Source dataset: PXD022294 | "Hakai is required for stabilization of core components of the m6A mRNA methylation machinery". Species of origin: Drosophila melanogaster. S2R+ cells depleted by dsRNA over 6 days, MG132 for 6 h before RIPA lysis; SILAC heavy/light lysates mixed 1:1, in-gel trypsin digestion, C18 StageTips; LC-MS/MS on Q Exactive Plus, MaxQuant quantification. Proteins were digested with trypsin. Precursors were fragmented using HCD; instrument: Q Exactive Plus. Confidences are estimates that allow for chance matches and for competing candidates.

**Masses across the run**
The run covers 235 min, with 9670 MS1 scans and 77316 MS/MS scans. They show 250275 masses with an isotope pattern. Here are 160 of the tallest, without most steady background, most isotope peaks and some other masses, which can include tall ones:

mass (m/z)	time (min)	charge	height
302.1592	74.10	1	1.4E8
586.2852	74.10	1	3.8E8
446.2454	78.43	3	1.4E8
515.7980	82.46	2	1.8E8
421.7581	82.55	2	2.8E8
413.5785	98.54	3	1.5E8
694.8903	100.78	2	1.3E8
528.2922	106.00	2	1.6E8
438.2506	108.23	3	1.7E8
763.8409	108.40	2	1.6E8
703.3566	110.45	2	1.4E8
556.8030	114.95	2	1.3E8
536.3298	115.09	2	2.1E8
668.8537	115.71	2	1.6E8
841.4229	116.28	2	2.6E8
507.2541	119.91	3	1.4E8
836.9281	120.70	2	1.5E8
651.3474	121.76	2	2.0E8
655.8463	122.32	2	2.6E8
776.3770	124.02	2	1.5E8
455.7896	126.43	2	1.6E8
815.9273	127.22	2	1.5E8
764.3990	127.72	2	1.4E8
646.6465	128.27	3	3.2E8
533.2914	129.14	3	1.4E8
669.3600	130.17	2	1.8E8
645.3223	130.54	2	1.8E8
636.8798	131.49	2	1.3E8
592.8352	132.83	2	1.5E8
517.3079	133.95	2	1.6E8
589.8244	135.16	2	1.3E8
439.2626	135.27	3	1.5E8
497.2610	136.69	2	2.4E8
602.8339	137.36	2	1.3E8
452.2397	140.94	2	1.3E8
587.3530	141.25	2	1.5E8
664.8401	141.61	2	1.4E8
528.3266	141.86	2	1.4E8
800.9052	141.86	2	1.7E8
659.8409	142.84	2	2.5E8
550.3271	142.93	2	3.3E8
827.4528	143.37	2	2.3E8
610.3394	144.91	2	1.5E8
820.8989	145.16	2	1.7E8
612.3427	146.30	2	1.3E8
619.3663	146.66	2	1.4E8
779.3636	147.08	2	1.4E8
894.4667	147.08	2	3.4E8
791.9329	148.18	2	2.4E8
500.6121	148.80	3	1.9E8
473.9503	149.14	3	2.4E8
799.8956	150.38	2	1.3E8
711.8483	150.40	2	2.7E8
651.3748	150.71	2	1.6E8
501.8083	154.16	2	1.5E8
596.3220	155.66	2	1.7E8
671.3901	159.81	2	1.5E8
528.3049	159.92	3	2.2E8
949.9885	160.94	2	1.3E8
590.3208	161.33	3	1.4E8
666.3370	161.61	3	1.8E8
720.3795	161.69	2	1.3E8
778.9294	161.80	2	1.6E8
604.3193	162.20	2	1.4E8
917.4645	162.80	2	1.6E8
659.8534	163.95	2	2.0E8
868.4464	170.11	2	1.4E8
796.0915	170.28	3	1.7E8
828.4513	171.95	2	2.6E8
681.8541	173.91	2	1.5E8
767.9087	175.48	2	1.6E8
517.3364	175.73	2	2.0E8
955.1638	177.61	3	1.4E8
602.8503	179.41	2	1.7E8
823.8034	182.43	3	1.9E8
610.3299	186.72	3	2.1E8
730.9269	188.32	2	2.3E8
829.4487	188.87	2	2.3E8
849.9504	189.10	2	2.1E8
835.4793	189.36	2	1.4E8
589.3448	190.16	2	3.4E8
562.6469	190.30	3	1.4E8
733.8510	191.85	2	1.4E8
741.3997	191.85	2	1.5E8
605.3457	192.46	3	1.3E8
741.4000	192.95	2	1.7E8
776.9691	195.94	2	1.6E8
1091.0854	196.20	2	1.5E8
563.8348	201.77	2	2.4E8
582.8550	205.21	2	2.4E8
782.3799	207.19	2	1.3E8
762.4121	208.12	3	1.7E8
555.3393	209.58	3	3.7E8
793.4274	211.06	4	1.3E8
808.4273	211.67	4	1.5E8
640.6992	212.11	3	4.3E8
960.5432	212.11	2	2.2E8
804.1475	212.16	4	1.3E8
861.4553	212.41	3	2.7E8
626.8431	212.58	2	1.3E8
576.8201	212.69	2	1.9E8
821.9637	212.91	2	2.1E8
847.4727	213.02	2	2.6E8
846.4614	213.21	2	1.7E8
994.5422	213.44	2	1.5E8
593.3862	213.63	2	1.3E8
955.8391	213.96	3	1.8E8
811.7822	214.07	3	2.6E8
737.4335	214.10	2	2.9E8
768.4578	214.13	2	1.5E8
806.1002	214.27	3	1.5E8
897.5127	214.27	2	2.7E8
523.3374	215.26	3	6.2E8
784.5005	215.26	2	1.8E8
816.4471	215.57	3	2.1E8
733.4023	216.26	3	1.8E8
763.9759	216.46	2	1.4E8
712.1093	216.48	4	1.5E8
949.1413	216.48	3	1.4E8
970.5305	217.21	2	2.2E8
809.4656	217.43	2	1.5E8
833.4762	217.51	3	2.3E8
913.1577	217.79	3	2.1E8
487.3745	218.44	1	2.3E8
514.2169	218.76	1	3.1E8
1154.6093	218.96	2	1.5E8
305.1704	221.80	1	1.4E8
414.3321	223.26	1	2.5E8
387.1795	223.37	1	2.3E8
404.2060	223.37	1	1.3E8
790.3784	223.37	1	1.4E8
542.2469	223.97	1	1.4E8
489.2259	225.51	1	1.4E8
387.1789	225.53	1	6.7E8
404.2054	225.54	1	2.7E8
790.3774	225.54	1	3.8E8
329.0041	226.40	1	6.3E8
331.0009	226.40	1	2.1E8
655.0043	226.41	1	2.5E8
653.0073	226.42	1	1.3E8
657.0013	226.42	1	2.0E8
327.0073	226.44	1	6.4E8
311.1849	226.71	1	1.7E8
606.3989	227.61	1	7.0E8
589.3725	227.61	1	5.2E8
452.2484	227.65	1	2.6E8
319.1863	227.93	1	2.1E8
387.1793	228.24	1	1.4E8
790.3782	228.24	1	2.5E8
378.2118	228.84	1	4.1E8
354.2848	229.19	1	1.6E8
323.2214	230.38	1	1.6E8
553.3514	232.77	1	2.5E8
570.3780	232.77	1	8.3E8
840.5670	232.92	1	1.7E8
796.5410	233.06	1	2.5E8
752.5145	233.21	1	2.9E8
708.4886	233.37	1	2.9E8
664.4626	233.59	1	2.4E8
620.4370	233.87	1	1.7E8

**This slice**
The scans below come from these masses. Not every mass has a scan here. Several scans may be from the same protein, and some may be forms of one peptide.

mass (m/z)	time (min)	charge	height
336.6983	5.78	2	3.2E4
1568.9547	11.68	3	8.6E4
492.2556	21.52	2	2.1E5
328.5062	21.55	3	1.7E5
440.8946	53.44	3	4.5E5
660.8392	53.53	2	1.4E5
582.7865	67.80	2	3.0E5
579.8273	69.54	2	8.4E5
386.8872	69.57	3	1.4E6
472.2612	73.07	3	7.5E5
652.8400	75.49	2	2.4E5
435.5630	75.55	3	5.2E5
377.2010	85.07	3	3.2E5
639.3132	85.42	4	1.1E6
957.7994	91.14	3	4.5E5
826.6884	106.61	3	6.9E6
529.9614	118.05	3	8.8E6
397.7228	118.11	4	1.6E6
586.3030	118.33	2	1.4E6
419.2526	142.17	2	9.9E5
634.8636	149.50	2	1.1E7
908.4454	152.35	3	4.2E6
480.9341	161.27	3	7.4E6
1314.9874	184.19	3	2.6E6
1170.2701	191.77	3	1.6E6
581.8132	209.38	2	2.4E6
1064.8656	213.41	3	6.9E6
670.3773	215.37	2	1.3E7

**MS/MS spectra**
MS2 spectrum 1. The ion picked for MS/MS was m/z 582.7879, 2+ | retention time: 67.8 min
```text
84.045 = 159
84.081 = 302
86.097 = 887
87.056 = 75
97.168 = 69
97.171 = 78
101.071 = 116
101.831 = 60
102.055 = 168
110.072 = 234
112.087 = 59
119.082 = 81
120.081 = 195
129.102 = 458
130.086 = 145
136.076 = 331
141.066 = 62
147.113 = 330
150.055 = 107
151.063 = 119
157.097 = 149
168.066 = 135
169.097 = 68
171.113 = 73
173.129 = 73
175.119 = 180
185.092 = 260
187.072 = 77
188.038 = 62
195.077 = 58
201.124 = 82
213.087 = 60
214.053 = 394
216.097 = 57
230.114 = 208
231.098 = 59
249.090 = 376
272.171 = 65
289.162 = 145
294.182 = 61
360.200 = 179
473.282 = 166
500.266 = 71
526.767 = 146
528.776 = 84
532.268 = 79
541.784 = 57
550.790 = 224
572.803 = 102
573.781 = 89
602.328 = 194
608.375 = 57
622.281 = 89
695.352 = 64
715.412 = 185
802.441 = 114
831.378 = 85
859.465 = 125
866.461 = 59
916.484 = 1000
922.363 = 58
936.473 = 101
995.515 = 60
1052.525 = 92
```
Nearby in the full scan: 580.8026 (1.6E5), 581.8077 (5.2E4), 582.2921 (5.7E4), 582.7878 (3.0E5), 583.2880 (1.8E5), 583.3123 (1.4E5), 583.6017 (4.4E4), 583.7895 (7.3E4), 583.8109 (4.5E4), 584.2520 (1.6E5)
Peptide candidates:
- TM[Oxidation]GGSLELAGGR (high, 99%)
Protein: LD45254p (anon-WO0118547.398, Q9V9U3)
Peak annotations: immonium E-H2O 84.045; immonium L/I 86.097; immonium E 102.055; immonium R-NH3 112.087; y1 175.119; b2-CH4SO 185.092; b2 249.090; y3 289.162; y4 360.200; y5 473.282; y11-CH4SO++ 500.266; y11++ 532.268; precursor-CH4SO++ 550.790; precursor-H2O++ 573.781; y6 602.328; y7 715.412; y8 802.441; y9 859.465; y10 916.484

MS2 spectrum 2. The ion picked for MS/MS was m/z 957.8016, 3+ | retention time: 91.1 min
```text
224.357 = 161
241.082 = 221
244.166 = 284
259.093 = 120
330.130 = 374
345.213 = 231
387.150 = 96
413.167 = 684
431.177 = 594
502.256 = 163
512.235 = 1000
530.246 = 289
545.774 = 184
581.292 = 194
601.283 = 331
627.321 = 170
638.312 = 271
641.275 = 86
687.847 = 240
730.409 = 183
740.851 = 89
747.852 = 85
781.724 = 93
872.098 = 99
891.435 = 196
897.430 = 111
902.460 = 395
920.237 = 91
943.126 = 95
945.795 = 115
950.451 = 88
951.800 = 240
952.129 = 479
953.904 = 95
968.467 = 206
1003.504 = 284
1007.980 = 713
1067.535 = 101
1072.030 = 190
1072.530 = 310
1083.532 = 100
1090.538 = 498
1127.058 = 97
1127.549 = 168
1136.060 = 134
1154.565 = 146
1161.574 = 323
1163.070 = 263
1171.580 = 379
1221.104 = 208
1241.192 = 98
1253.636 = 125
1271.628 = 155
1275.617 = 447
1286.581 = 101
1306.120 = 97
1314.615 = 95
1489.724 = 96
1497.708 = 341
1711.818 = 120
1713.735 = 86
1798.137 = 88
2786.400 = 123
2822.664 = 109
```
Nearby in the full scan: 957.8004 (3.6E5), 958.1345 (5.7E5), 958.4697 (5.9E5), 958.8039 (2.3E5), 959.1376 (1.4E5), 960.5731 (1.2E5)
Peptide candidates:
- [Acetyl]-SEATVAQKPEAVEDVNASTGDEKQTPK (high, 99%)
Protein: LD45254p (anon-WO0118547.398, Q9V9U3)
Peak annotations: b2-H2O 241.082; y2 244.166; b2 259.093; b3 330.130; y3 345.213; b4-H2O 413.167; b4 431.177; y9++ 502.256; b5-H2O 512.235; b5 530.246; y10++ 545.774; y11++ 581.292; b6 601.283; b12++ 627.321; y12++ 638.312; int. PEAVED 641.275; y13++ 687.847; y6 730.409; b14-NH3++ 740.851; b17++ 891.435; y8 902.460; y18-H2O++ 950.451; precursor-H2O+++ 951.800; precursor-NH3+++ 952.129; y9 1003.504; y19++ 1007.980; y20++ 1072.030; y10-H2O 1072.530; b10 1083.532; y10 1090.538; y21-H2O++ 1127.058; y21-NH3++ 1127.549; y21++ 1136.060; b11 1154.565; y11 1161.574; y22-NH3++ 1163.070; y22++ 1171.580; y23++ 1221.104; b12 1253.636; y24++ 1271.628; y12 1275.617; b25++ 1314.615; y14 1489.724; b14 1497.708

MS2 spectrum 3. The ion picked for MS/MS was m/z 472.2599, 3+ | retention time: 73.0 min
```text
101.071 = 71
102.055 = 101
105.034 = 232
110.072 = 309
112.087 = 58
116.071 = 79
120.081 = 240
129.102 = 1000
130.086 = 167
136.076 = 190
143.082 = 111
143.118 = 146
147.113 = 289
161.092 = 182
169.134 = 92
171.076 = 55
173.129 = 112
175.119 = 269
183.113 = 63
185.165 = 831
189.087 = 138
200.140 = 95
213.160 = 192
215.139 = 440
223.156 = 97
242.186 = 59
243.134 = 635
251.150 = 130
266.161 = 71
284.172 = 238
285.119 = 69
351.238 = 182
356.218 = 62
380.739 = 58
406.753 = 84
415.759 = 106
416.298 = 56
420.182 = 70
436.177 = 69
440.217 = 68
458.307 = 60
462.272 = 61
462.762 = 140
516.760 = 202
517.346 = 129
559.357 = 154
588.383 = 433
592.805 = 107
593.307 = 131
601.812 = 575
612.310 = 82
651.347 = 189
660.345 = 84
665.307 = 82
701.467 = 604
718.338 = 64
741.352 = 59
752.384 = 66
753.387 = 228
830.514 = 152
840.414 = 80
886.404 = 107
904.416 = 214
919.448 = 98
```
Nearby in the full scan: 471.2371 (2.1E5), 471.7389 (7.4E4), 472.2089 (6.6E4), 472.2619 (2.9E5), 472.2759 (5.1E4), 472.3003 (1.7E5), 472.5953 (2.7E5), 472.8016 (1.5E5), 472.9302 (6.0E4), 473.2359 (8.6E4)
Peptide candidates:
- LVGLKYENVDHK (high, 99%)
Protein: Failed axon connections (fax, Q95RI5)
Peak annotations: immonium E 102.055; immonium H 110.072; y1-H2O 129.102; y1-NH3 130.086; immonium Y 136.076; y1 147.113; a2 185.165; b2 213.160; a3 242.186; y2-H2O 266.161; y2 284.172; int. GLKY 462.272; y8++ 516.760; y10-H2O++ 592.805; y10-H2O++ M+1 593.307; y10++ 601.812; y5 612.310; y11++ 651.347; y6 741.352; y7-H2O 886.404; y7 904.416

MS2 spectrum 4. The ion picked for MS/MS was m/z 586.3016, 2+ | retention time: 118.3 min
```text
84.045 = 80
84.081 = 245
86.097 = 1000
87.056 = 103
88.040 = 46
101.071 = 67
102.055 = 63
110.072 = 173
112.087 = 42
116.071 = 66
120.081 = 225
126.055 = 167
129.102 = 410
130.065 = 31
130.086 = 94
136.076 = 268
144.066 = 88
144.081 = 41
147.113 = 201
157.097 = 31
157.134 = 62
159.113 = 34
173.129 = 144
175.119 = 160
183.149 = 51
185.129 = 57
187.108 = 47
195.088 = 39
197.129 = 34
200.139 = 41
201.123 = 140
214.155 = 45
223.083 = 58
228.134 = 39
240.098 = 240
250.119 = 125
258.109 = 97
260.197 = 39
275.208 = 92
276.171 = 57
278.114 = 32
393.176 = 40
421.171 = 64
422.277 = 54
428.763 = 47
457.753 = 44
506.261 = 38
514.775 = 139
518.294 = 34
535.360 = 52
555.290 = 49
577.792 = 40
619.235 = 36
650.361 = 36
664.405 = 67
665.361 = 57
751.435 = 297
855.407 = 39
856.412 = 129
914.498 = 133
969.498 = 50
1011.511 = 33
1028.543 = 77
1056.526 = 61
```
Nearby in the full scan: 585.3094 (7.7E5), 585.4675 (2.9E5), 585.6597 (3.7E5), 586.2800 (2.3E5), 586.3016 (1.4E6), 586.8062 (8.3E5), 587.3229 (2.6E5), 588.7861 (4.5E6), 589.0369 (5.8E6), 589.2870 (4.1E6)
Peptide candidates:
- [Acetyl]-TNYSEIFKK (high, 99%)
Protein: RE45833p (Fundc1, Q9VL16)
Peak annotations: immonium E-H2O 84.045; immonium K-NH3 84.081; immonium L/I 86.097; immonium N 87.056; immonium E 102.055; a1 116.071; immonium F 120.081; y1-H2O 129.102; y1-NH3 130.086; immonium Y 136.076; b1 144.066; y1 147.113; b2-H2O 240.098; int. NY-CO 250.119; b2 258.109; y2 275.208; int. FK 276.171; int. NY 278.114; a3 393.176; b3 421.171; y3 422.277; y7++ 457.753; y8-NH3++ 506.261; y8++ 514.775; int. EIFK 518.294; y4 535.360; precursor-NH3++ 577.792; b5-H2O 619.235; y5 664.405; y6 751.435; y7 914.498; y8-NH3 1011.511; y8 1028.543

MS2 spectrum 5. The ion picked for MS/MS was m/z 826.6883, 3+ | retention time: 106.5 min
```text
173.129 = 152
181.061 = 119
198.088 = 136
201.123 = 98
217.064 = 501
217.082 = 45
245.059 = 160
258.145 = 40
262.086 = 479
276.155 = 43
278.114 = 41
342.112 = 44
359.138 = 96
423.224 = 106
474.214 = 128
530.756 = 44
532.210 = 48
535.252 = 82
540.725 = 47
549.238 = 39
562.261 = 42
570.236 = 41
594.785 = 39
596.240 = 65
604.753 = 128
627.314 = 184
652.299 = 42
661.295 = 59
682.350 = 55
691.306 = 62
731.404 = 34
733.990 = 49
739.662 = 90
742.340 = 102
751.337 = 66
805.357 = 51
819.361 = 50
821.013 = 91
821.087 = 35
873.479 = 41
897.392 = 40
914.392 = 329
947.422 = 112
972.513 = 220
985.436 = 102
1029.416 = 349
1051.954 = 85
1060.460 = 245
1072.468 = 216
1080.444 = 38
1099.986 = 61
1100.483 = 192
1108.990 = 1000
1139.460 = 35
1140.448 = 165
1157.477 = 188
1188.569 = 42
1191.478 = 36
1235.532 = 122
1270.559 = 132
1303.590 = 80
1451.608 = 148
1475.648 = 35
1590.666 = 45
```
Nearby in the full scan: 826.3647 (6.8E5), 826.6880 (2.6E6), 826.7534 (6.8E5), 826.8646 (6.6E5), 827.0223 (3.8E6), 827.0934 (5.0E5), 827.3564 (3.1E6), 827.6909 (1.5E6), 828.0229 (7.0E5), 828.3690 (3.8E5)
Peptide candidates: not identified

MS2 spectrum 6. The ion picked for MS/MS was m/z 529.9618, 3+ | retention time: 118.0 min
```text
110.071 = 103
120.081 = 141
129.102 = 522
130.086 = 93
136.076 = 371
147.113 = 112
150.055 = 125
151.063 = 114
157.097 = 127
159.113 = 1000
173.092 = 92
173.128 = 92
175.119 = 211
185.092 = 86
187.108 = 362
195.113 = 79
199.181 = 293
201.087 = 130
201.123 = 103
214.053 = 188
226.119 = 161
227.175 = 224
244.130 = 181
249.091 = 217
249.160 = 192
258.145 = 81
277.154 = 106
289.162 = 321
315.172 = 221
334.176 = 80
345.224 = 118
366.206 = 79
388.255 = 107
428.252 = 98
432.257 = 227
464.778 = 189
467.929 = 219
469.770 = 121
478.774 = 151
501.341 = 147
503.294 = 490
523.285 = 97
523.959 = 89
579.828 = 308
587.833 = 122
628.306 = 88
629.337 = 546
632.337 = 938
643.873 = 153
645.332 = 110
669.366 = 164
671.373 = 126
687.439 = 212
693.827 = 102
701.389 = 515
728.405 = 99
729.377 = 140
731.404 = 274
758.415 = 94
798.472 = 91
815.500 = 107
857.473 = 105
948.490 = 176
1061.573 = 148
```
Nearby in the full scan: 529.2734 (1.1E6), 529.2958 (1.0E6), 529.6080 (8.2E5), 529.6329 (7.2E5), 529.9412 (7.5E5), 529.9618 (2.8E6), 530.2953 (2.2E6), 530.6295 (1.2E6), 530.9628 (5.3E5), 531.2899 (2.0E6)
Peptide candidates:
- SVDKLADKVEASLGR (high, 99%)
Protein: RE45833p (Fundc1, Q9VL16)
Peak annotations: a2 159.113; int. EA-CO 173.092; int. SL-CO 173.128; y1 175.119; b2 187.108; int. EA 201.087; int. SL 201.123; int. DK 244.130; int. SLG 258.145; y3 345.224; y7++ 366.206; int. DKLA 428.252; y4 432.257; y13+++ 467.929; b9-H2O++ 469.770; b9++ 478.774; y5 503.294; y10++ 523.285; precursor-H2O+++ 523.959; y11++ 579.828; y6 632.337; y12++ 643.873; y13++ 701.389; b7 729.377; y7 731.404; b8 857.473

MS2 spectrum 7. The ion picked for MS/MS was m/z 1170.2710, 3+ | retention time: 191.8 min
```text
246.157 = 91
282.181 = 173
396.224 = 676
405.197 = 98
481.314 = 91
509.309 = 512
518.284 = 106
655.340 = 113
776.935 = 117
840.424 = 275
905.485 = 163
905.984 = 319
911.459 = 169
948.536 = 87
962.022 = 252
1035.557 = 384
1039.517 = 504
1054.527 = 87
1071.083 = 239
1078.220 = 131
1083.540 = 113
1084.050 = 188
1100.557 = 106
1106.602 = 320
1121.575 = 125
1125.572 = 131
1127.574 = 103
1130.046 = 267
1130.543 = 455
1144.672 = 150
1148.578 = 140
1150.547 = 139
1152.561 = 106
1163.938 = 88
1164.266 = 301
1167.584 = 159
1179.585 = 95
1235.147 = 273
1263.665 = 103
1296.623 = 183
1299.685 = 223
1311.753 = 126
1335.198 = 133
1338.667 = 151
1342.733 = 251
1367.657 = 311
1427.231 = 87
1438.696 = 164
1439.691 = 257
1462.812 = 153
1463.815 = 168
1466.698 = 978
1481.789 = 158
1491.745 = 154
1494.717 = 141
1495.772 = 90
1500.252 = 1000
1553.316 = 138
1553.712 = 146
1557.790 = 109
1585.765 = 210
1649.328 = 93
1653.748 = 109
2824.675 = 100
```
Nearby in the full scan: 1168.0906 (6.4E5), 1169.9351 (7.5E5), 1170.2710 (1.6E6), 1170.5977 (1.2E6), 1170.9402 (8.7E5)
Peptide candidates: no confident match

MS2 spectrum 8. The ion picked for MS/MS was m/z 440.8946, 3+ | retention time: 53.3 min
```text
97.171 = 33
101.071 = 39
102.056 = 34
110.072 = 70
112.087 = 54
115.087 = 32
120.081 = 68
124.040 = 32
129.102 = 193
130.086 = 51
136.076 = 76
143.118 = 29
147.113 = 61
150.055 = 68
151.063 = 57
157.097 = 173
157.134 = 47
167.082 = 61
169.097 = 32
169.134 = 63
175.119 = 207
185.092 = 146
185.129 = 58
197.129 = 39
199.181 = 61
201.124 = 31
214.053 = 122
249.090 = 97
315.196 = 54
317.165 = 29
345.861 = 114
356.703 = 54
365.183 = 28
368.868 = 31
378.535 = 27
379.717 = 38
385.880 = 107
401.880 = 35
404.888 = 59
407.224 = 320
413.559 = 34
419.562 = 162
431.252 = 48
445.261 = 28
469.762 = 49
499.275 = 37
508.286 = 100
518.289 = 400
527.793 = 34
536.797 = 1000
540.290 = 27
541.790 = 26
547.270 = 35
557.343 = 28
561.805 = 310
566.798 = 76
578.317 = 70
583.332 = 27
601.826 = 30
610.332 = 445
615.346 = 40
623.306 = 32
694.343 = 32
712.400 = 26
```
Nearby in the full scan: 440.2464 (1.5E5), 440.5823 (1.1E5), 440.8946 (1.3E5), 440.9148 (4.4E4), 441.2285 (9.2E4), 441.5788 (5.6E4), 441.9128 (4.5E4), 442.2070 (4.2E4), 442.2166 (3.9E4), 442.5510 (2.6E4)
Compared with scan 1, this peptide measures about 156.10 Da heavier. The peaks in common include that scan's b2 and y1. Shifted by that mass: that scan's y3 to 445.261 (y4 here).
Peptide candidates:
- TM[Oxidation]GGSLELAGGRR (high, 99%)
Protein: LD45254p (anon-WO0118547.398, Q9V9U3)
Peak annotations: immonium E 102.056; immonium R-NH3 112.087; y1 175.119; b2-CH4SO 185.092; b2 249.090; y6++ 315.196; y7++ 379.717; precursor-CH4SO+++ 419.562; y4 445.261; y5-NH3 499.275; y10++ 508.286; y11-H2O++ 527.793; y11++ 536.797

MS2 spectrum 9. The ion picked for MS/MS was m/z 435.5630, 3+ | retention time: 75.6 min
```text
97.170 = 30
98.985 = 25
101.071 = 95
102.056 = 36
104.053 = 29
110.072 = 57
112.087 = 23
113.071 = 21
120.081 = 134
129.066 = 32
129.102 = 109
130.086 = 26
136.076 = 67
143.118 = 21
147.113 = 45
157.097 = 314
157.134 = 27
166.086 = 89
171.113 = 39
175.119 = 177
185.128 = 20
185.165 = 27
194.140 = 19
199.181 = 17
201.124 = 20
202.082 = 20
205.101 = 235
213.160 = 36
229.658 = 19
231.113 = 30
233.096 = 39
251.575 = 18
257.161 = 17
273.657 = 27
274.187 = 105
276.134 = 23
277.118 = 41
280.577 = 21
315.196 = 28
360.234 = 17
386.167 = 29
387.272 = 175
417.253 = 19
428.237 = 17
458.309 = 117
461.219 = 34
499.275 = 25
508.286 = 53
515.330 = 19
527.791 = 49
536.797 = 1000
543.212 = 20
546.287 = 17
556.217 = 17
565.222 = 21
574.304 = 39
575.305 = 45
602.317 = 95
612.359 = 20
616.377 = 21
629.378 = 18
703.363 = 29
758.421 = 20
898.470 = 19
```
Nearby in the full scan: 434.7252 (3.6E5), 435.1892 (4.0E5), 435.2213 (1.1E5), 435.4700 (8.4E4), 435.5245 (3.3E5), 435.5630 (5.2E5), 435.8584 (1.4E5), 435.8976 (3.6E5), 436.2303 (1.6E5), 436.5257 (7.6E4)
Against scan 8, the neutral mass is about 15.99 Da lighter. The peaks in common include scan 8's y1, y6++, y10++ and y11++. Shifted by that mass: scan 8's b2 to 233.096.
Peptide candidates:
- TMGGSLELAGGRR (high, 99%)
Protein: LD45254p (anon-WO0118547.398, Q9V9U3)
Peak annotations: int. AG-CO 101.071; immonium E 102.056; immonium M 104.053; immonium R-NH3 112.087; int. AG 129.066; int. LA-CO 157.134; y1 175.119; int. LA 185.128; int. SL 201.124; int. GGS 202.082; a2 205.101; b2 233.096; y6++ 315.196; y4-NH3 428.237; y5-NH3 499.275; y10++ 508.286; y11-H2O++ 527.791; y11++ 536.797; y12++ 602.317; y6-NH3 612.359; y7 758.421

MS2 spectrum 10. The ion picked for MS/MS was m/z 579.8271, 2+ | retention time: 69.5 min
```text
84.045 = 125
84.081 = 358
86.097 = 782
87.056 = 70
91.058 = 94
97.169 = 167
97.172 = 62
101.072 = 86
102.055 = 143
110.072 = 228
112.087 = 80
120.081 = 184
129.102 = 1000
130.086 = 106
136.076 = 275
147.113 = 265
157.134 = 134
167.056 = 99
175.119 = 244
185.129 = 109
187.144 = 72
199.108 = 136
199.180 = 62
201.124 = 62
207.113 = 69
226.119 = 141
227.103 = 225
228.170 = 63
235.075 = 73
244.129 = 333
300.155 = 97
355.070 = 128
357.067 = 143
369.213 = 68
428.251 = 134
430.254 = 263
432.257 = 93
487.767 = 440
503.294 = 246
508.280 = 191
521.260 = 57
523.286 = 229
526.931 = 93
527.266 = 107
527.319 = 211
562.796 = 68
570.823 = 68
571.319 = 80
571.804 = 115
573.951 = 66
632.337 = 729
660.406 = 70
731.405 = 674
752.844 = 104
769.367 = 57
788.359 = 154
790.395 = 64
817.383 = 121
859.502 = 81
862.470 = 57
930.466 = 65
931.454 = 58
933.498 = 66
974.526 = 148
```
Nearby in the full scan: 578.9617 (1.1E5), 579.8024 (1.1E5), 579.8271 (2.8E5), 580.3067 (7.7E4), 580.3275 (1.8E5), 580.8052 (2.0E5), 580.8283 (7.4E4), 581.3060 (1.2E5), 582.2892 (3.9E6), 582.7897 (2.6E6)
Relative to scan 6, this peptide measures about 429.22 Da lighter. Recurring here: that scan's y1, y4, y5, y6, y7 and y10++. Shifted by that mass: scan 6's b7 to 300.155 (b3 here), b8 to 428.251 (b4 here).
Peptide candidates:
- LADKVEASLGR (high, 99%)
Protein: RE45833p (Fundc1, Q9VL16)
Peak annotations: immonium E-H2O 84.045; immonium K-NH3 84.081; immonium L/I 86.097; immonium E 102.055; immonium R-NH3 112.087; a2 157.134; y1 175.119; b2 185.129; int. SL 201.124; int. KV 228.170; int. DK 244.129; b3 300.155; b4 428.251; y8++ 430.254; y4 432.257; y9++ 487.767; y5 503.294; y10++ 523.286; b5 527.319; precursor-H2O++ 570.823; precursor-NH3++ 571.319; y6 632.337; y7 731.405; y8 859.502; y9 974.526

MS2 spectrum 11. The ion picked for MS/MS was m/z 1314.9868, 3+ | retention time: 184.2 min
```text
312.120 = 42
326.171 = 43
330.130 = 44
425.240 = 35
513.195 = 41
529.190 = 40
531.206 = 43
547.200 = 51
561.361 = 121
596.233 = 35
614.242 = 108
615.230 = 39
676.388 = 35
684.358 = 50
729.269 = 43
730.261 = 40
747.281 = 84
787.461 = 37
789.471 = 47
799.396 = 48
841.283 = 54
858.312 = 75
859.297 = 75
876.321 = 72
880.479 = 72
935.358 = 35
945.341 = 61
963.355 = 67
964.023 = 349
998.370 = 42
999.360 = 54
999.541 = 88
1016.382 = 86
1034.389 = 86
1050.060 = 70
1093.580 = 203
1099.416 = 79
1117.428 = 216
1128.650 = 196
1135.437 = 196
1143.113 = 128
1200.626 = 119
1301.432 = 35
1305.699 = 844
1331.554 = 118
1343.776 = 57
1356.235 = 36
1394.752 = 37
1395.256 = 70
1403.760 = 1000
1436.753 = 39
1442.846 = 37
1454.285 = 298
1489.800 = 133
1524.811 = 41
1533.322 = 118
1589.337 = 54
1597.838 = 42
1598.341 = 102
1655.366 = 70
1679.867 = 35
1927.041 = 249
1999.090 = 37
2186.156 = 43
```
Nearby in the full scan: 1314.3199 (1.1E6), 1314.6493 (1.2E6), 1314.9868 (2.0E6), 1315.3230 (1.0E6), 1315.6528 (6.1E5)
Peptide candidates:
- EAESNTDESATPVPIDVSTAPASNDVSKPLEIDTTLVK isolated at M+2 (high, 99%)
Protein: LD45254p (anon-WO0118547.398, Q9V9U3)
Peak annotations: b3-H2O 312.120; int. PID 326.171; b3 330.130; int. VPID 425.240; b5-H2O 513.195; b5 531.206; y5 561.361; b6-H2O 614.242; b6-NH3 615.230; y6 676.388; b7-H2O 729.269; b7 747.281; y7 789.471; b8-H2O 858.312; b8-NH3 859.297; b8 876.321; a9 935.358; b9-H2O 945.341; b9 963.355; y18++ 964.023; y19++ 999.541; b10-H2O 1016.382; b10 1034.389; y20++ 1050.060; y21++ 1093.580; b11-H2O 1117.428; y10 1128.650; b11 1135.437; y22++ 1143.113; y23++ 1200.626; y25++ 1305.699; b13 1331.554; y12 1343.776; y27-H2O++ 1394.752; y27-NH3++ 1395.256; y27++ 1403.760; y13 1442.846; y28++ 1454.285; y29++ 1489.800; y30-NH3++ 1524.811; y30++ 1533.322; y31-NH3++ 1589.337; y31++ 1597.838; y31++ M+1 1598.341; y32++ 1655.366; y18 1927.041; y21 2186.156

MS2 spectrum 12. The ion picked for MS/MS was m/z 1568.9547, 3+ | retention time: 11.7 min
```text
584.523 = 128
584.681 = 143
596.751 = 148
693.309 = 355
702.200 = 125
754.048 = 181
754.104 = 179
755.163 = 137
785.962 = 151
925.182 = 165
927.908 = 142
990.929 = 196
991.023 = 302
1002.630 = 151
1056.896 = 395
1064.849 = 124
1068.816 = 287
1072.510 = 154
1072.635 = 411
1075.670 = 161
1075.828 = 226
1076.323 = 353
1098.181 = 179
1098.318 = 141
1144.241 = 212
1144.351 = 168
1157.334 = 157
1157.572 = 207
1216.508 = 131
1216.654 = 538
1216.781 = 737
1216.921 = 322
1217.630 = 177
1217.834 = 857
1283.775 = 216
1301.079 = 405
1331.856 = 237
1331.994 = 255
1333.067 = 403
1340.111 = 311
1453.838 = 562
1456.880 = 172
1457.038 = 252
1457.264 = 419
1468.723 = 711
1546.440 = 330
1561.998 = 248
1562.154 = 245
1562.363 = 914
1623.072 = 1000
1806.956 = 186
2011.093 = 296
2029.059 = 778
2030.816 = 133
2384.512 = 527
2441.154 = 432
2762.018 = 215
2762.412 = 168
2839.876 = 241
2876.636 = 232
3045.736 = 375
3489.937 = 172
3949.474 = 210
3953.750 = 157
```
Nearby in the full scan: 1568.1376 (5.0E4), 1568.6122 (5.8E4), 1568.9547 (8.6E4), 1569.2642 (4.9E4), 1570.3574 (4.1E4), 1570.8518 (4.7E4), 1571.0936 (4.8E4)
Peptide candidates: not identified

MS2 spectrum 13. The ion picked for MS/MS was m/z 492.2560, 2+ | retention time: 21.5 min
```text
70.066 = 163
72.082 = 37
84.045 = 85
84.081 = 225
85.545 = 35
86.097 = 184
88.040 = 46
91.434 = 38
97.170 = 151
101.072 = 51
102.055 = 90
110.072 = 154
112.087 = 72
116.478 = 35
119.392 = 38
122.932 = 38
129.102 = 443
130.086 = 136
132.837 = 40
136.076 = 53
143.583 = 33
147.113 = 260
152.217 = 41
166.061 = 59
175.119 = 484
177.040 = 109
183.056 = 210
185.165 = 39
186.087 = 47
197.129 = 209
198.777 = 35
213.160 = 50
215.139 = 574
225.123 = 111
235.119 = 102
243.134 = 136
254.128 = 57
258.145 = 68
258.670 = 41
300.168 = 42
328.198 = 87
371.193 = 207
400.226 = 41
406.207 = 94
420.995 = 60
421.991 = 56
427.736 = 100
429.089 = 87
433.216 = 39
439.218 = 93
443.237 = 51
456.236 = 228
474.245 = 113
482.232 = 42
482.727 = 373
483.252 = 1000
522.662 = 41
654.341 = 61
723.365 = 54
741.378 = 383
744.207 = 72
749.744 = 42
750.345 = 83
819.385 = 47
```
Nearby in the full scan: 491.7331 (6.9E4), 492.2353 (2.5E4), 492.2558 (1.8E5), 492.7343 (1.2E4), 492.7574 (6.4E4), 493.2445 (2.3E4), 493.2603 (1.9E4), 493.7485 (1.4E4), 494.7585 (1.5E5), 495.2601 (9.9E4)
Peptide candidates:
- ELSSKYEK (fairly high, 95%)
Protein: Failed axon connections (fax, Q95RI5)
Peak annotations: immonium E-H2O 84.045; immonium K-NH3 84.081; immonium L/I 86.097; a1 102.055; y1-H2O 129.102; y1-NH3 130.086; immonium Y 136.076; y1 147.113; a2 215.139; b2-H2O 225.123; b2 243.134; y2-H2O 258.145; y6++ 371.193; y7++ 427.736; y3 439.218; precursor-H2O++ 483.252; y5 654.341; y6-H2O 723.365; y6 741.378; b7-H2O 819.385

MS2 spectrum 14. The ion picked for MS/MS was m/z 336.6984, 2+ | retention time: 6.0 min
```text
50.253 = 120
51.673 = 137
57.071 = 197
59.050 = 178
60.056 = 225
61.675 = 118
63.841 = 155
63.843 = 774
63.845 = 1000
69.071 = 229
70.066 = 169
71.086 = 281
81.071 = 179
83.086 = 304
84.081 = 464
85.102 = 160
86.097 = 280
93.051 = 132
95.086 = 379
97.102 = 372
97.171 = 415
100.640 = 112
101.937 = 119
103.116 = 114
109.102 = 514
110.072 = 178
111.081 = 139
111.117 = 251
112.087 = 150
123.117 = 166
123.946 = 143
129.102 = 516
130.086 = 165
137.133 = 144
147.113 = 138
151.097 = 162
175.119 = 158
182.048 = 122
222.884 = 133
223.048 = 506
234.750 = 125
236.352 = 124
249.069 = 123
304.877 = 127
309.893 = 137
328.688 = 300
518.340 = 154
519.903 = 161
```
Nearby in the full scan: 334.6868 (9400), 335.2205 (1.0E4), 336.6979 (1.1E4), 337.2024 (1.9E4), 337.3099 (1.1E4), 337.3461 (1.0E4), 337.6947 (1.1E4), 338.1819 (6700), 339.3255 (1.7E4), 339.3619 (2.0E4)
Peptide candidates: not identified

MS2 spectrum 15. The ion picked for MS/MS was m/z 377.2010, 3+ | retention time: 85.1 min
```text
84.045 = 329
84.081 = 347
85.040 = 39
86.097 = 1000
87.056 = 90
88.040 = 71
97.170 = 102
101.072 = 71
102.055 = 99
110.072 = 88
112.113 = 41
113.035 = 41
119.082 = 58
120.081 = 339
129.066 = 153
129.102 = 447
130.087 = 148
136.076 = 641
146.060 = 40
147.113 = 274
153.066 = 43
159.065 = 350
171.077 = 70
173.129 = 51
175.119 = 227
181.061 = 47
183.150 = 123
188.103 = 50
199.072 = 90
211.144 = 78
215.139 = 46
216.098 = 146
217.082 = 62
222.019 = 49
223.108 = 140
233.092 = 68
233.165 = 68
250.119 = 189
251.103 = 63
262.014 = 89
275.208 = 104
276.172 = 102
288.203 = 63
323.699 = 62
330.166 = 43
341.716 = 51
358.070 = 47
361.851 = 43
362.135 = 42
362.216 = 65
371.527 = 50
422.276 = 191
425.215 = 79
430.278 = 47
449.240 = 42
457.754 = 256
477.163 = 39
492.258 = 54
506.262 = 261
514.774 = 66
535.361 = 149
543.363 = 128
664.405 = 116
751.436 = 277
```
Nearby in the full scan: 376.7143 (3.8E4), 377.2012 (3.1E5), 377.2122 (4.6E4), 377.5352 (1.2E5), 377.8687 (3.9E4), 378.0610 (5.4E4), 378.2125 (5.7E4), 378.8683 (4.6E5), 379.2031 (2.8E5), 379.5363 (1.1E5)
Compared with scan 4, this peptide measures about 42.01 Da lighter. The peaks in common include scan 4's y1, y2, y3, y4, y5, y6, y7++ and y8++. Moved by the same mass: that scan's b2 to 216.098.
Peptide candidates:
- TNYSEIFKK (high, 99%)
Protein: RE45833p (Fundc1, Q9VL16)
Peak annotations: immonium E-H2O 84.045; immonium K-NH3 84.081; immonium L/I 86.097; immonium N 87.056; immonium E 102.055; immonium F 120.081; y1-H2O 129.102; y1-NH3 130.087; immonium Y 136.076; y1 147.113; a2 188.103; b2-NH3 199.072; b2 216.098; int. SE 217.082; int. YS-CO 223.108; int. YS-H2O 233.092; int. YS 251.103; y2 275.208; int. FK 276.172; y5-H2O++ 323.699; int. SEI 330.166; b3-NH3 362.135; precursor-NH3+++ 371.527; y3 422.276; y7-NH3++ 449.240; y7++ 457.754; y8-NH3++ 506.262; y8++ 514.774; y4 535.361; y5 664.405; y6 751.436

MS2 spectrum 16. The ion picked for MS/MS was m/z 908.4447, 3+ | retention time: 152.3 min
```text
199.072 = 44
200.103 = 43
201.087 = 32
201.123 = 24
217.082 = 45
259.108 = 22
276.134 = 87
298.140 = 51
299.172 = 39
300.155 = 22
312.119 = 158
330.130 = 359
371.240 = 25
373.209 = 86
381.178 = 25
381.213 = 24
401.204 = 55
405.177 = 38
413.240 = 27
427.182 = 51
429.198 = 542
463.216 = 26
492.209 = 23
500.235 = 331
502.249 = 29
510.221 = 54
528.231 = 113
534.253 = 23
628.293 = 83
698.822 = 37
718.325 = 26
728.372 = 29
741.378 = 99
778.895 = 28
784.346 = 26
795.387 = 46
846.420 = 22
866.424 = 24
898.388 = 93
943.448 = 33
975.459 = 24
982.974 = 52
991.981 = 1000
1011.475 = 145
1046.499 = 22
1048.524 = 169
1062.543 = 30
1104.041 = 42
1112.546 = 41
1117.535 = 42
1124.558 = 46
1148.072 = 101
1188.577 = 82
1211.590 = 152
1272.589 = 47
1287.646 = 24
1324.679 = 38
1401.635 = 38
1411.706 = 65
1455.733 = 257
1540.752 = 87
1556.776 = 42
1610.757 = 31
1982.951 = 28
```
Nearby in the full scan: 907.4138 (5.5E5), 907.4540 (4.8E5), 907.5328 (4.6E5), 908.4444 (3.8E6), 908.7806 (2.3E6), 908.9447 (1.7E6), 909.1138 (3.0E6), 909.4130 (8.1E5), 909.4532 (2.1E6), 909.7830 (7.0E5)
Peptide candidates:
- [Acetyl]-ASEVAQIPAEETPAVAAAEKSEEPEK (high, 99%)
Protein: Failed axon connections (fax, Q95RI5)
Peak annotations: int. SE-H2O 199.072; int. AQ 200.103; b2 201.087; int. SE 217.082; int. PAE 298.140; int. VAQ 299.172; int. EVA 300.155; b3-H2O 312.119; b3 330.130; y3 373.209; a4 401.204; int. PAEE 427.182; b4 429.198; b5 500.235; y4 502.249; int. PAEET 528.231; b6 628.293; y6 718.325; y14++ 728.372; b7 741.378; y15++ 778.895; y7 846.420; y18++ 943.448; y8 975.459; y19-H2O++ 982.974; y19++ 991.981; y9 1046.499; y20++ 1048.524; y21-NH3++ 1104.041; y21++ 1112.546; y10 1117.535; y22++ 1148.072; y11 1188.577; y12 1287.646; y14 1455.733; y15 1556.776; y19 1982.951

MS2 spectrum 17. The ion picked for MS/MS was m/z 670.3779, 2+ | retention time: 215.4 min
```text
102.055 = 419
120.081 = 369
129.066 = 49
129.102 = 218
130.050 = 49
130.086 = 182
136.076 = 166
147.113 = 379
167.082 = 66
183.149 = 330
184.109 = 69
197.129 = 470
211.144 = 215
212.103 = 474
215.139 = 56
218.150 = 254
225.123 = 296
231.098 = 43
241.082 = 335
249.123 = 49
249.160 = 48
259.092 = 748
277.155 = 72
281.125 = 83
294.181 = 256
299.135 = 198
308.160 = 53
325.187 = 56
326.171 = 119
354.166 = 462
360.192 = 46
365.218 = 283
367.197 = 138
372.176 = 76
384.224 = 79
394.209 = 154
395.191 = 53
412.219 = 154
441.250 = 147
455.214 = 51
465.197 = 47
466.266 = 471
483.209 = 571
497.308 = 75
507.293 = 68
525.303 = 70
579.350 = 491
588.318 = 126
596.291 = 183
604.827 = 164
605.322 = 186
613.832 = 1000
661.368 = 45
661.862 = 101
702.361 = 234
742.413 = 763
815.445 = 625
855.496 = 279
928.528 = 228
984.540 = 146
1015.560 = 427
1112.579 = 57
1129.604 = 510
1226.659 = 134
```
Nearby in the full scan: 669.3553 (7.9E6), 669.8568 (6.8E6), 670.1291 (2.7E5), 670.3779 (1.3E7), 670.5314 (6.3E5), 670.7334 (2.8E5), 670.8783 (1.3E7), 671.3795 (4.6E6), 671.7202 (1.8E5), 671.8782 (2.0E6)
Peptide candidates:
- LPNSILNFFFK (fairly high, 90%)
Protein: Failed axon connections (fax, Q95RI5)
Peak annotations: immonium F 120.081; y1-H2O 129.102; y1-NH3 130.086; y1 147.113; a2 183.149; int. PN-CO 184.109; b2 211.144; int. PN 212.103; y2-NH3 277.155; int. PNS-H2O 281.125; y2 294.181; int. PNS 299.135; b3-NH3 308.160; b3 325.187; a4 384.224; b4-H2O 394.209; b4-NH3 395.191; b4 412.219; y3 441.250; a5 497.308; b5-H2O 507.293; b5 525.303; y4 588.318; y10-H2O++ 604.827; y10-NH3++ 605.322; y10++ 613.832; precursor-H2O++ 661.368; precursor-NH3++ 661.862; y5 702.361; y6 815.445; y7 928.528; y8 1015.560; y9-NH3 1112.579; y9 1129.604; y10 1226.659

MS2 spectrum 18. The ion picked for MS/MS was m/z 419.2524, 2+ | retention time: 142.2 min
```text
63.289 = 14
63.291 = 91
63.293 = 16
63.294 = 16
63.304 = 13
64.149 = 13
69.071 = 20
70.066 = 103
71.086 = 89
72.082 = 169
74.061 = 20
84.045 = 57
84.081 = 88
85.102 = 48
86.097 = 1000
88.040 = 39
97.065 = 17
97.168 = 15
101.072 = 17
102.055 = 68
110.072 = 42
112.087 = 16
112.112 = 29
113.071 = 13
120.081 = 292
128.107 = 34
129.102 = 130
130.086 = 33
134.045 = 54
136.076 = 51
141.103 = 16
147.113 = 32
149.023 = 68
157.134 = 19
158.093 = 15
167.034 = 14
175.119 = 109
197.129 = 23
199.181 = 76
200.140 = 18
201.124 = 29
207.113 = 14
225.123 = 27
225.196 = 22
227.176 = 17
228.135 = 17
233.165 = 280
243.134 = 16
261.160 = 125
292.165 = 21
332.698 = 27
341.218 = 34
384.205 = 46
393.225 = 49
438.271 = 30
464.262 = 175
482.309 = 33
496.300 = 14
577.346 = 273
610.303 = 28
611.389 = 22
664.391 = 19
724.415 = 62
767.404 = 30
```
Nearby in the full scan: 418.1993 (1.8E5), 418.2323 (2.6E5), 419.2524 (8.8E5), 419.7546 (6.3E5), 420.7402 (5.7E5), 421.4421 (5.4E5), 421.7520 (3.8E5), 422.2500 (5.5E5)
Peptide candidates:
- LFIAFAR (high, 98%)
Protein: Protein crooked neck (crn, P17886)
Peak annotations: immonium L/I 86.097; immonium R-NH3 112.087; immonium F 120.081; y1-NH3 158.093; y1 175.119; a2 233.165; b2 261.160; y3 393.225; y4 464.262; y5 577.346; y6 724.415

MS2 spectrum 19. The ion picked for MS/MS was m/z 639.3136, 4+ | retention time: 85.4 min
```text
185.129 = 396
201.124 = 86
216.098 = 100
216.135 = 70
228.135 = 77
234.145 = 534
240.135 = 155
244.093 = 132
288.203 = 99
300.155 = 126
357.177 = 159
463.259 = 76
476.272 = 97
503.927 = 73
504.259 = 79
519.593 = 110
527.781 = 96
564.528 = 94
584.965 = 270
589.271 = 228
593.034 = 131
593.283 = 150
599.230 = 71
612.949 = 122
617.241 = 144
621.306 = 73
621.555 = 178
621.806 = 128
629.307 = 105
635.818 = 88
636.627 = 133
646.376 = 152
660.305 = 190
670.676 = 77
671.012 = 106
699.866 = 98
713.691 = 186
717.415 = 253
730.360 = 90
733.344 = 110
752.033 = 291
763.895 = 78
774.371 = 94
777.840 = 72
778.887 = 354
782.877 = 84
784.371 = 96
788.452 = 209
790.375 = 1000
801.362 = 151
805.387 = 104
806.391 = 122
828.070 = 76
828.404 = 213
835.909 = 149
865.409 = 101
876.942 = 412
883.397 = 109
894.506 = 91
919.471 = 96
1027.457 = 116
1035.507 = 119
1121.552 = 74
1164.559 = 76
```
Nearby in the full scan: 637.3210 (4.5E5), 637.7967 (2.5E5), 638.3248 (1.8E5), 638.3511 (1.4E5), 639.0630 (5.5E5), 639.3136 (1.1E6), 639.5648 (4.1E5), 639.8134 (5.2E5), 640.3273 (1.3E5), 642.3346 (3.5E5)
Peptide candidates:
- ALDDEKEPEQKSEEHAAAVLESK isolated at M+1 (high, 99%)
Protein: LD45254p (anon-WO0118547.398, Q9V9U3)
Peak annotations: b2 185.129; y2-H2O 216.135; y2 234.145; b3 300.155; y9++ 463.259; y4 476.272; y10++ 527.781; y16+++ 584.965; b15+++ 589.271; y21++++ 593.034; y21++++ M+1 593.283; b16+++ 612.949; y22++++ 621.306; y22++++ M+1 621.555; y22++++ M+2 621.806; y12++ 635.818; b17+++ 636.627; y6 646.376; b18+++ 660.305; y18+++ 670.676; y18+++ M+1 671.012; y13++ 699.866; y19+++ 713.691; y7 717.415; y20+++ 752.033; y14++ 763.895; y8 788.452; y21+++ 790.375; b7 801.362; y22+++ 828.070; y22+++ M+1 828.404; y16++ 876.942; b15++ 883.397; b9 1027.457

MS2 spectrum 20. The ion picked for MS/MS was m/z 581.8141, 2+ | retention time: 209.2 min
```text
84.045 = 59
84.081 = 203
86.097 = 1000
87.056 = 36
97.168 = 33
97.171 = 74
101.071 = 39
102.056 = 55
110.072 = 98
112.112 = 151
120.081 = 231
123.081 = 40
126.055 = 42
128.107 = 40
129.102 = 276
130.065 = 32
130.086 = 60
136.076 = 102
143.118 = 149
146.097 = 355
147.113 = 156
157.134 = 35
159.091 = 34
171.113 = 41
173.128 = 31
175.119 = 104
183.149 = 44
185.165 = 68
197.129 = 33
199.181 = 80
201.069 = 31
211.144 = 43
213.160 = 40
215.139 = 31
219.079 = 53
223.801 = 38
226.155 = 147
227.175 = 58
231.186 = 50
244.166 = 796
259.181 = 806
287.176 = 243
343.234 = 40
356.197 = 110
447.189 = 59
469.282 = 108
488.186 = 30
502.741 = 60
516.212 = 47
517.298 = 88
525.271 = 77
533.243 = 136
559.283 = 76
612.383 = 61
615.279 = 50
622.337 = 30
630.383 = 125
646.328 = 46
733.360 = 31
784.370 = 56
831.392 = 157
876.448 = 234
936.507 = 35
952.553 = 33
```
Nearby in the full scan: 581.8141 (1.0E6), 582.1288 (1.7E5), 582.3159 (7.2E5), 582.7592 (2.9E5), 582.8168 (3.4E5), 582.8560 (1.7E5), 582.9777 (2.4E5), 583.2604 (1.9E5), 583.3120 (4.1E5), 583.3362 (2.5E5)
Peptide candidates: no confident match

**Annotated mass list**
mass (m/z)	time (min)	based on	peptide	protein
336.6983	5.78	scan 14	not assigned	-
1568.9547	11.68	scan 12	not assigned	-
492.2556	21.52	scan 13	ELSSKYEK	fax
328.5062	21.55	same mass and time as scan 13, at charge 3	ELSSKYEK	fax
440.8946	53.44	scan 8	TM[Oxidation]GGSLELAGGRR	LD45254p (Q9V9U3)
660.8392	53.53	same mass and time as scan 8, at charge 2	TM[Oxidation]GGSLELAGGRR	LD45254p (Q9V9U3)
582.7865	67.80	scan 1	TM[Oxidation]GGSLELAGGR	LD45254p (Q9V9U3)
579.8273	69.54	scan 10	LADKVEASLGR	Fundc1
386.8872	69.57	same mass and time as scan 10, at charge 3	LADKVEASLGR	Fundc1
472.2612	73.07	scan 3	LVGLKYENVDHK	fax
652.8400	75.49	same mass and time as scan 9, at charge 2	TMGGSLELAGGRR	LD45254p (Q9V9U3)
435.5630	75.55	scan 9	TMGGSLELAGGRR	LD45254p (Q9V9U3)
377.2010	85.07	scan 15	TNYSEIFKK	Fundc1
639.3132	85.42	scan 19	ALDDEKEPEQKSEEHAAAVLESK isolated at M+1	LD45254p (Q9V9U3)
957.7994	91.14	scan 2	[Acetyl]-SEATVAQKPEAVEDVNASTGDEKQTPK	LD45254p (Q9V9U3)
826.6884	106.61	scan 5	not assigned	-
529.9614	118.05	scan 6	SVDKLADKVEASLGR	Fundc1
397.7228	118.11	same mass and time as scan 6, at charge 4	SVDKLADKVEASLGR	Fundc1
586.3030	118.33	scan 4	[Acetyl]-TNYSEIFKK	Fundc1
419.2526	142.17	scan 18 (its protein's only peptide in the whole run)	LFIAFAR	crn (rests on one peptide)
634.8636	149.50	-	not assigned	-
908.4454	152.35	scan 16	[Acetyl]-ASEVAQIPAEETPAVAAAEKSEEPEK	fax
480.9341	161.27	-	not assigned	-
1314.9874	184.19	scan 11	EAESNTDESATPVPIDVSTAPASNDVSKPLEIDTTLVK isolated at M+2	LD45254p (Q9V9U3)
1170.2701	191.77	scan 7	not assigned	-
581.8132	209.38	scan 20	not assigned	-
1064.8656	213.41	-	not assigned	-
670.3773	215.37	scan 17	LPNSILNFFFK	fax

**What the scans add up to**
- Scans 1, 2, 8, 9, 11 and 19: 5 peptides of LD45254p (anon-WO0118547.398, Q9V9U3). These scans cover residues 2-28, 50-62, 265-287 and 407-444 of its 489 residues.
- Scans 3, 13, 16 and 17: 4 peptides of Failed axon connections (fax, Q95RI5). These scans cover residues 2-27, 133-144, 173-180 and 236-246 of its 418 residues.
- Scans 4, 6, 10 and 15: 3 peptides of RE45833p (Fundc1, Q9VL16). These scans cover residues 2-10 and 75-89 of its 156 residues.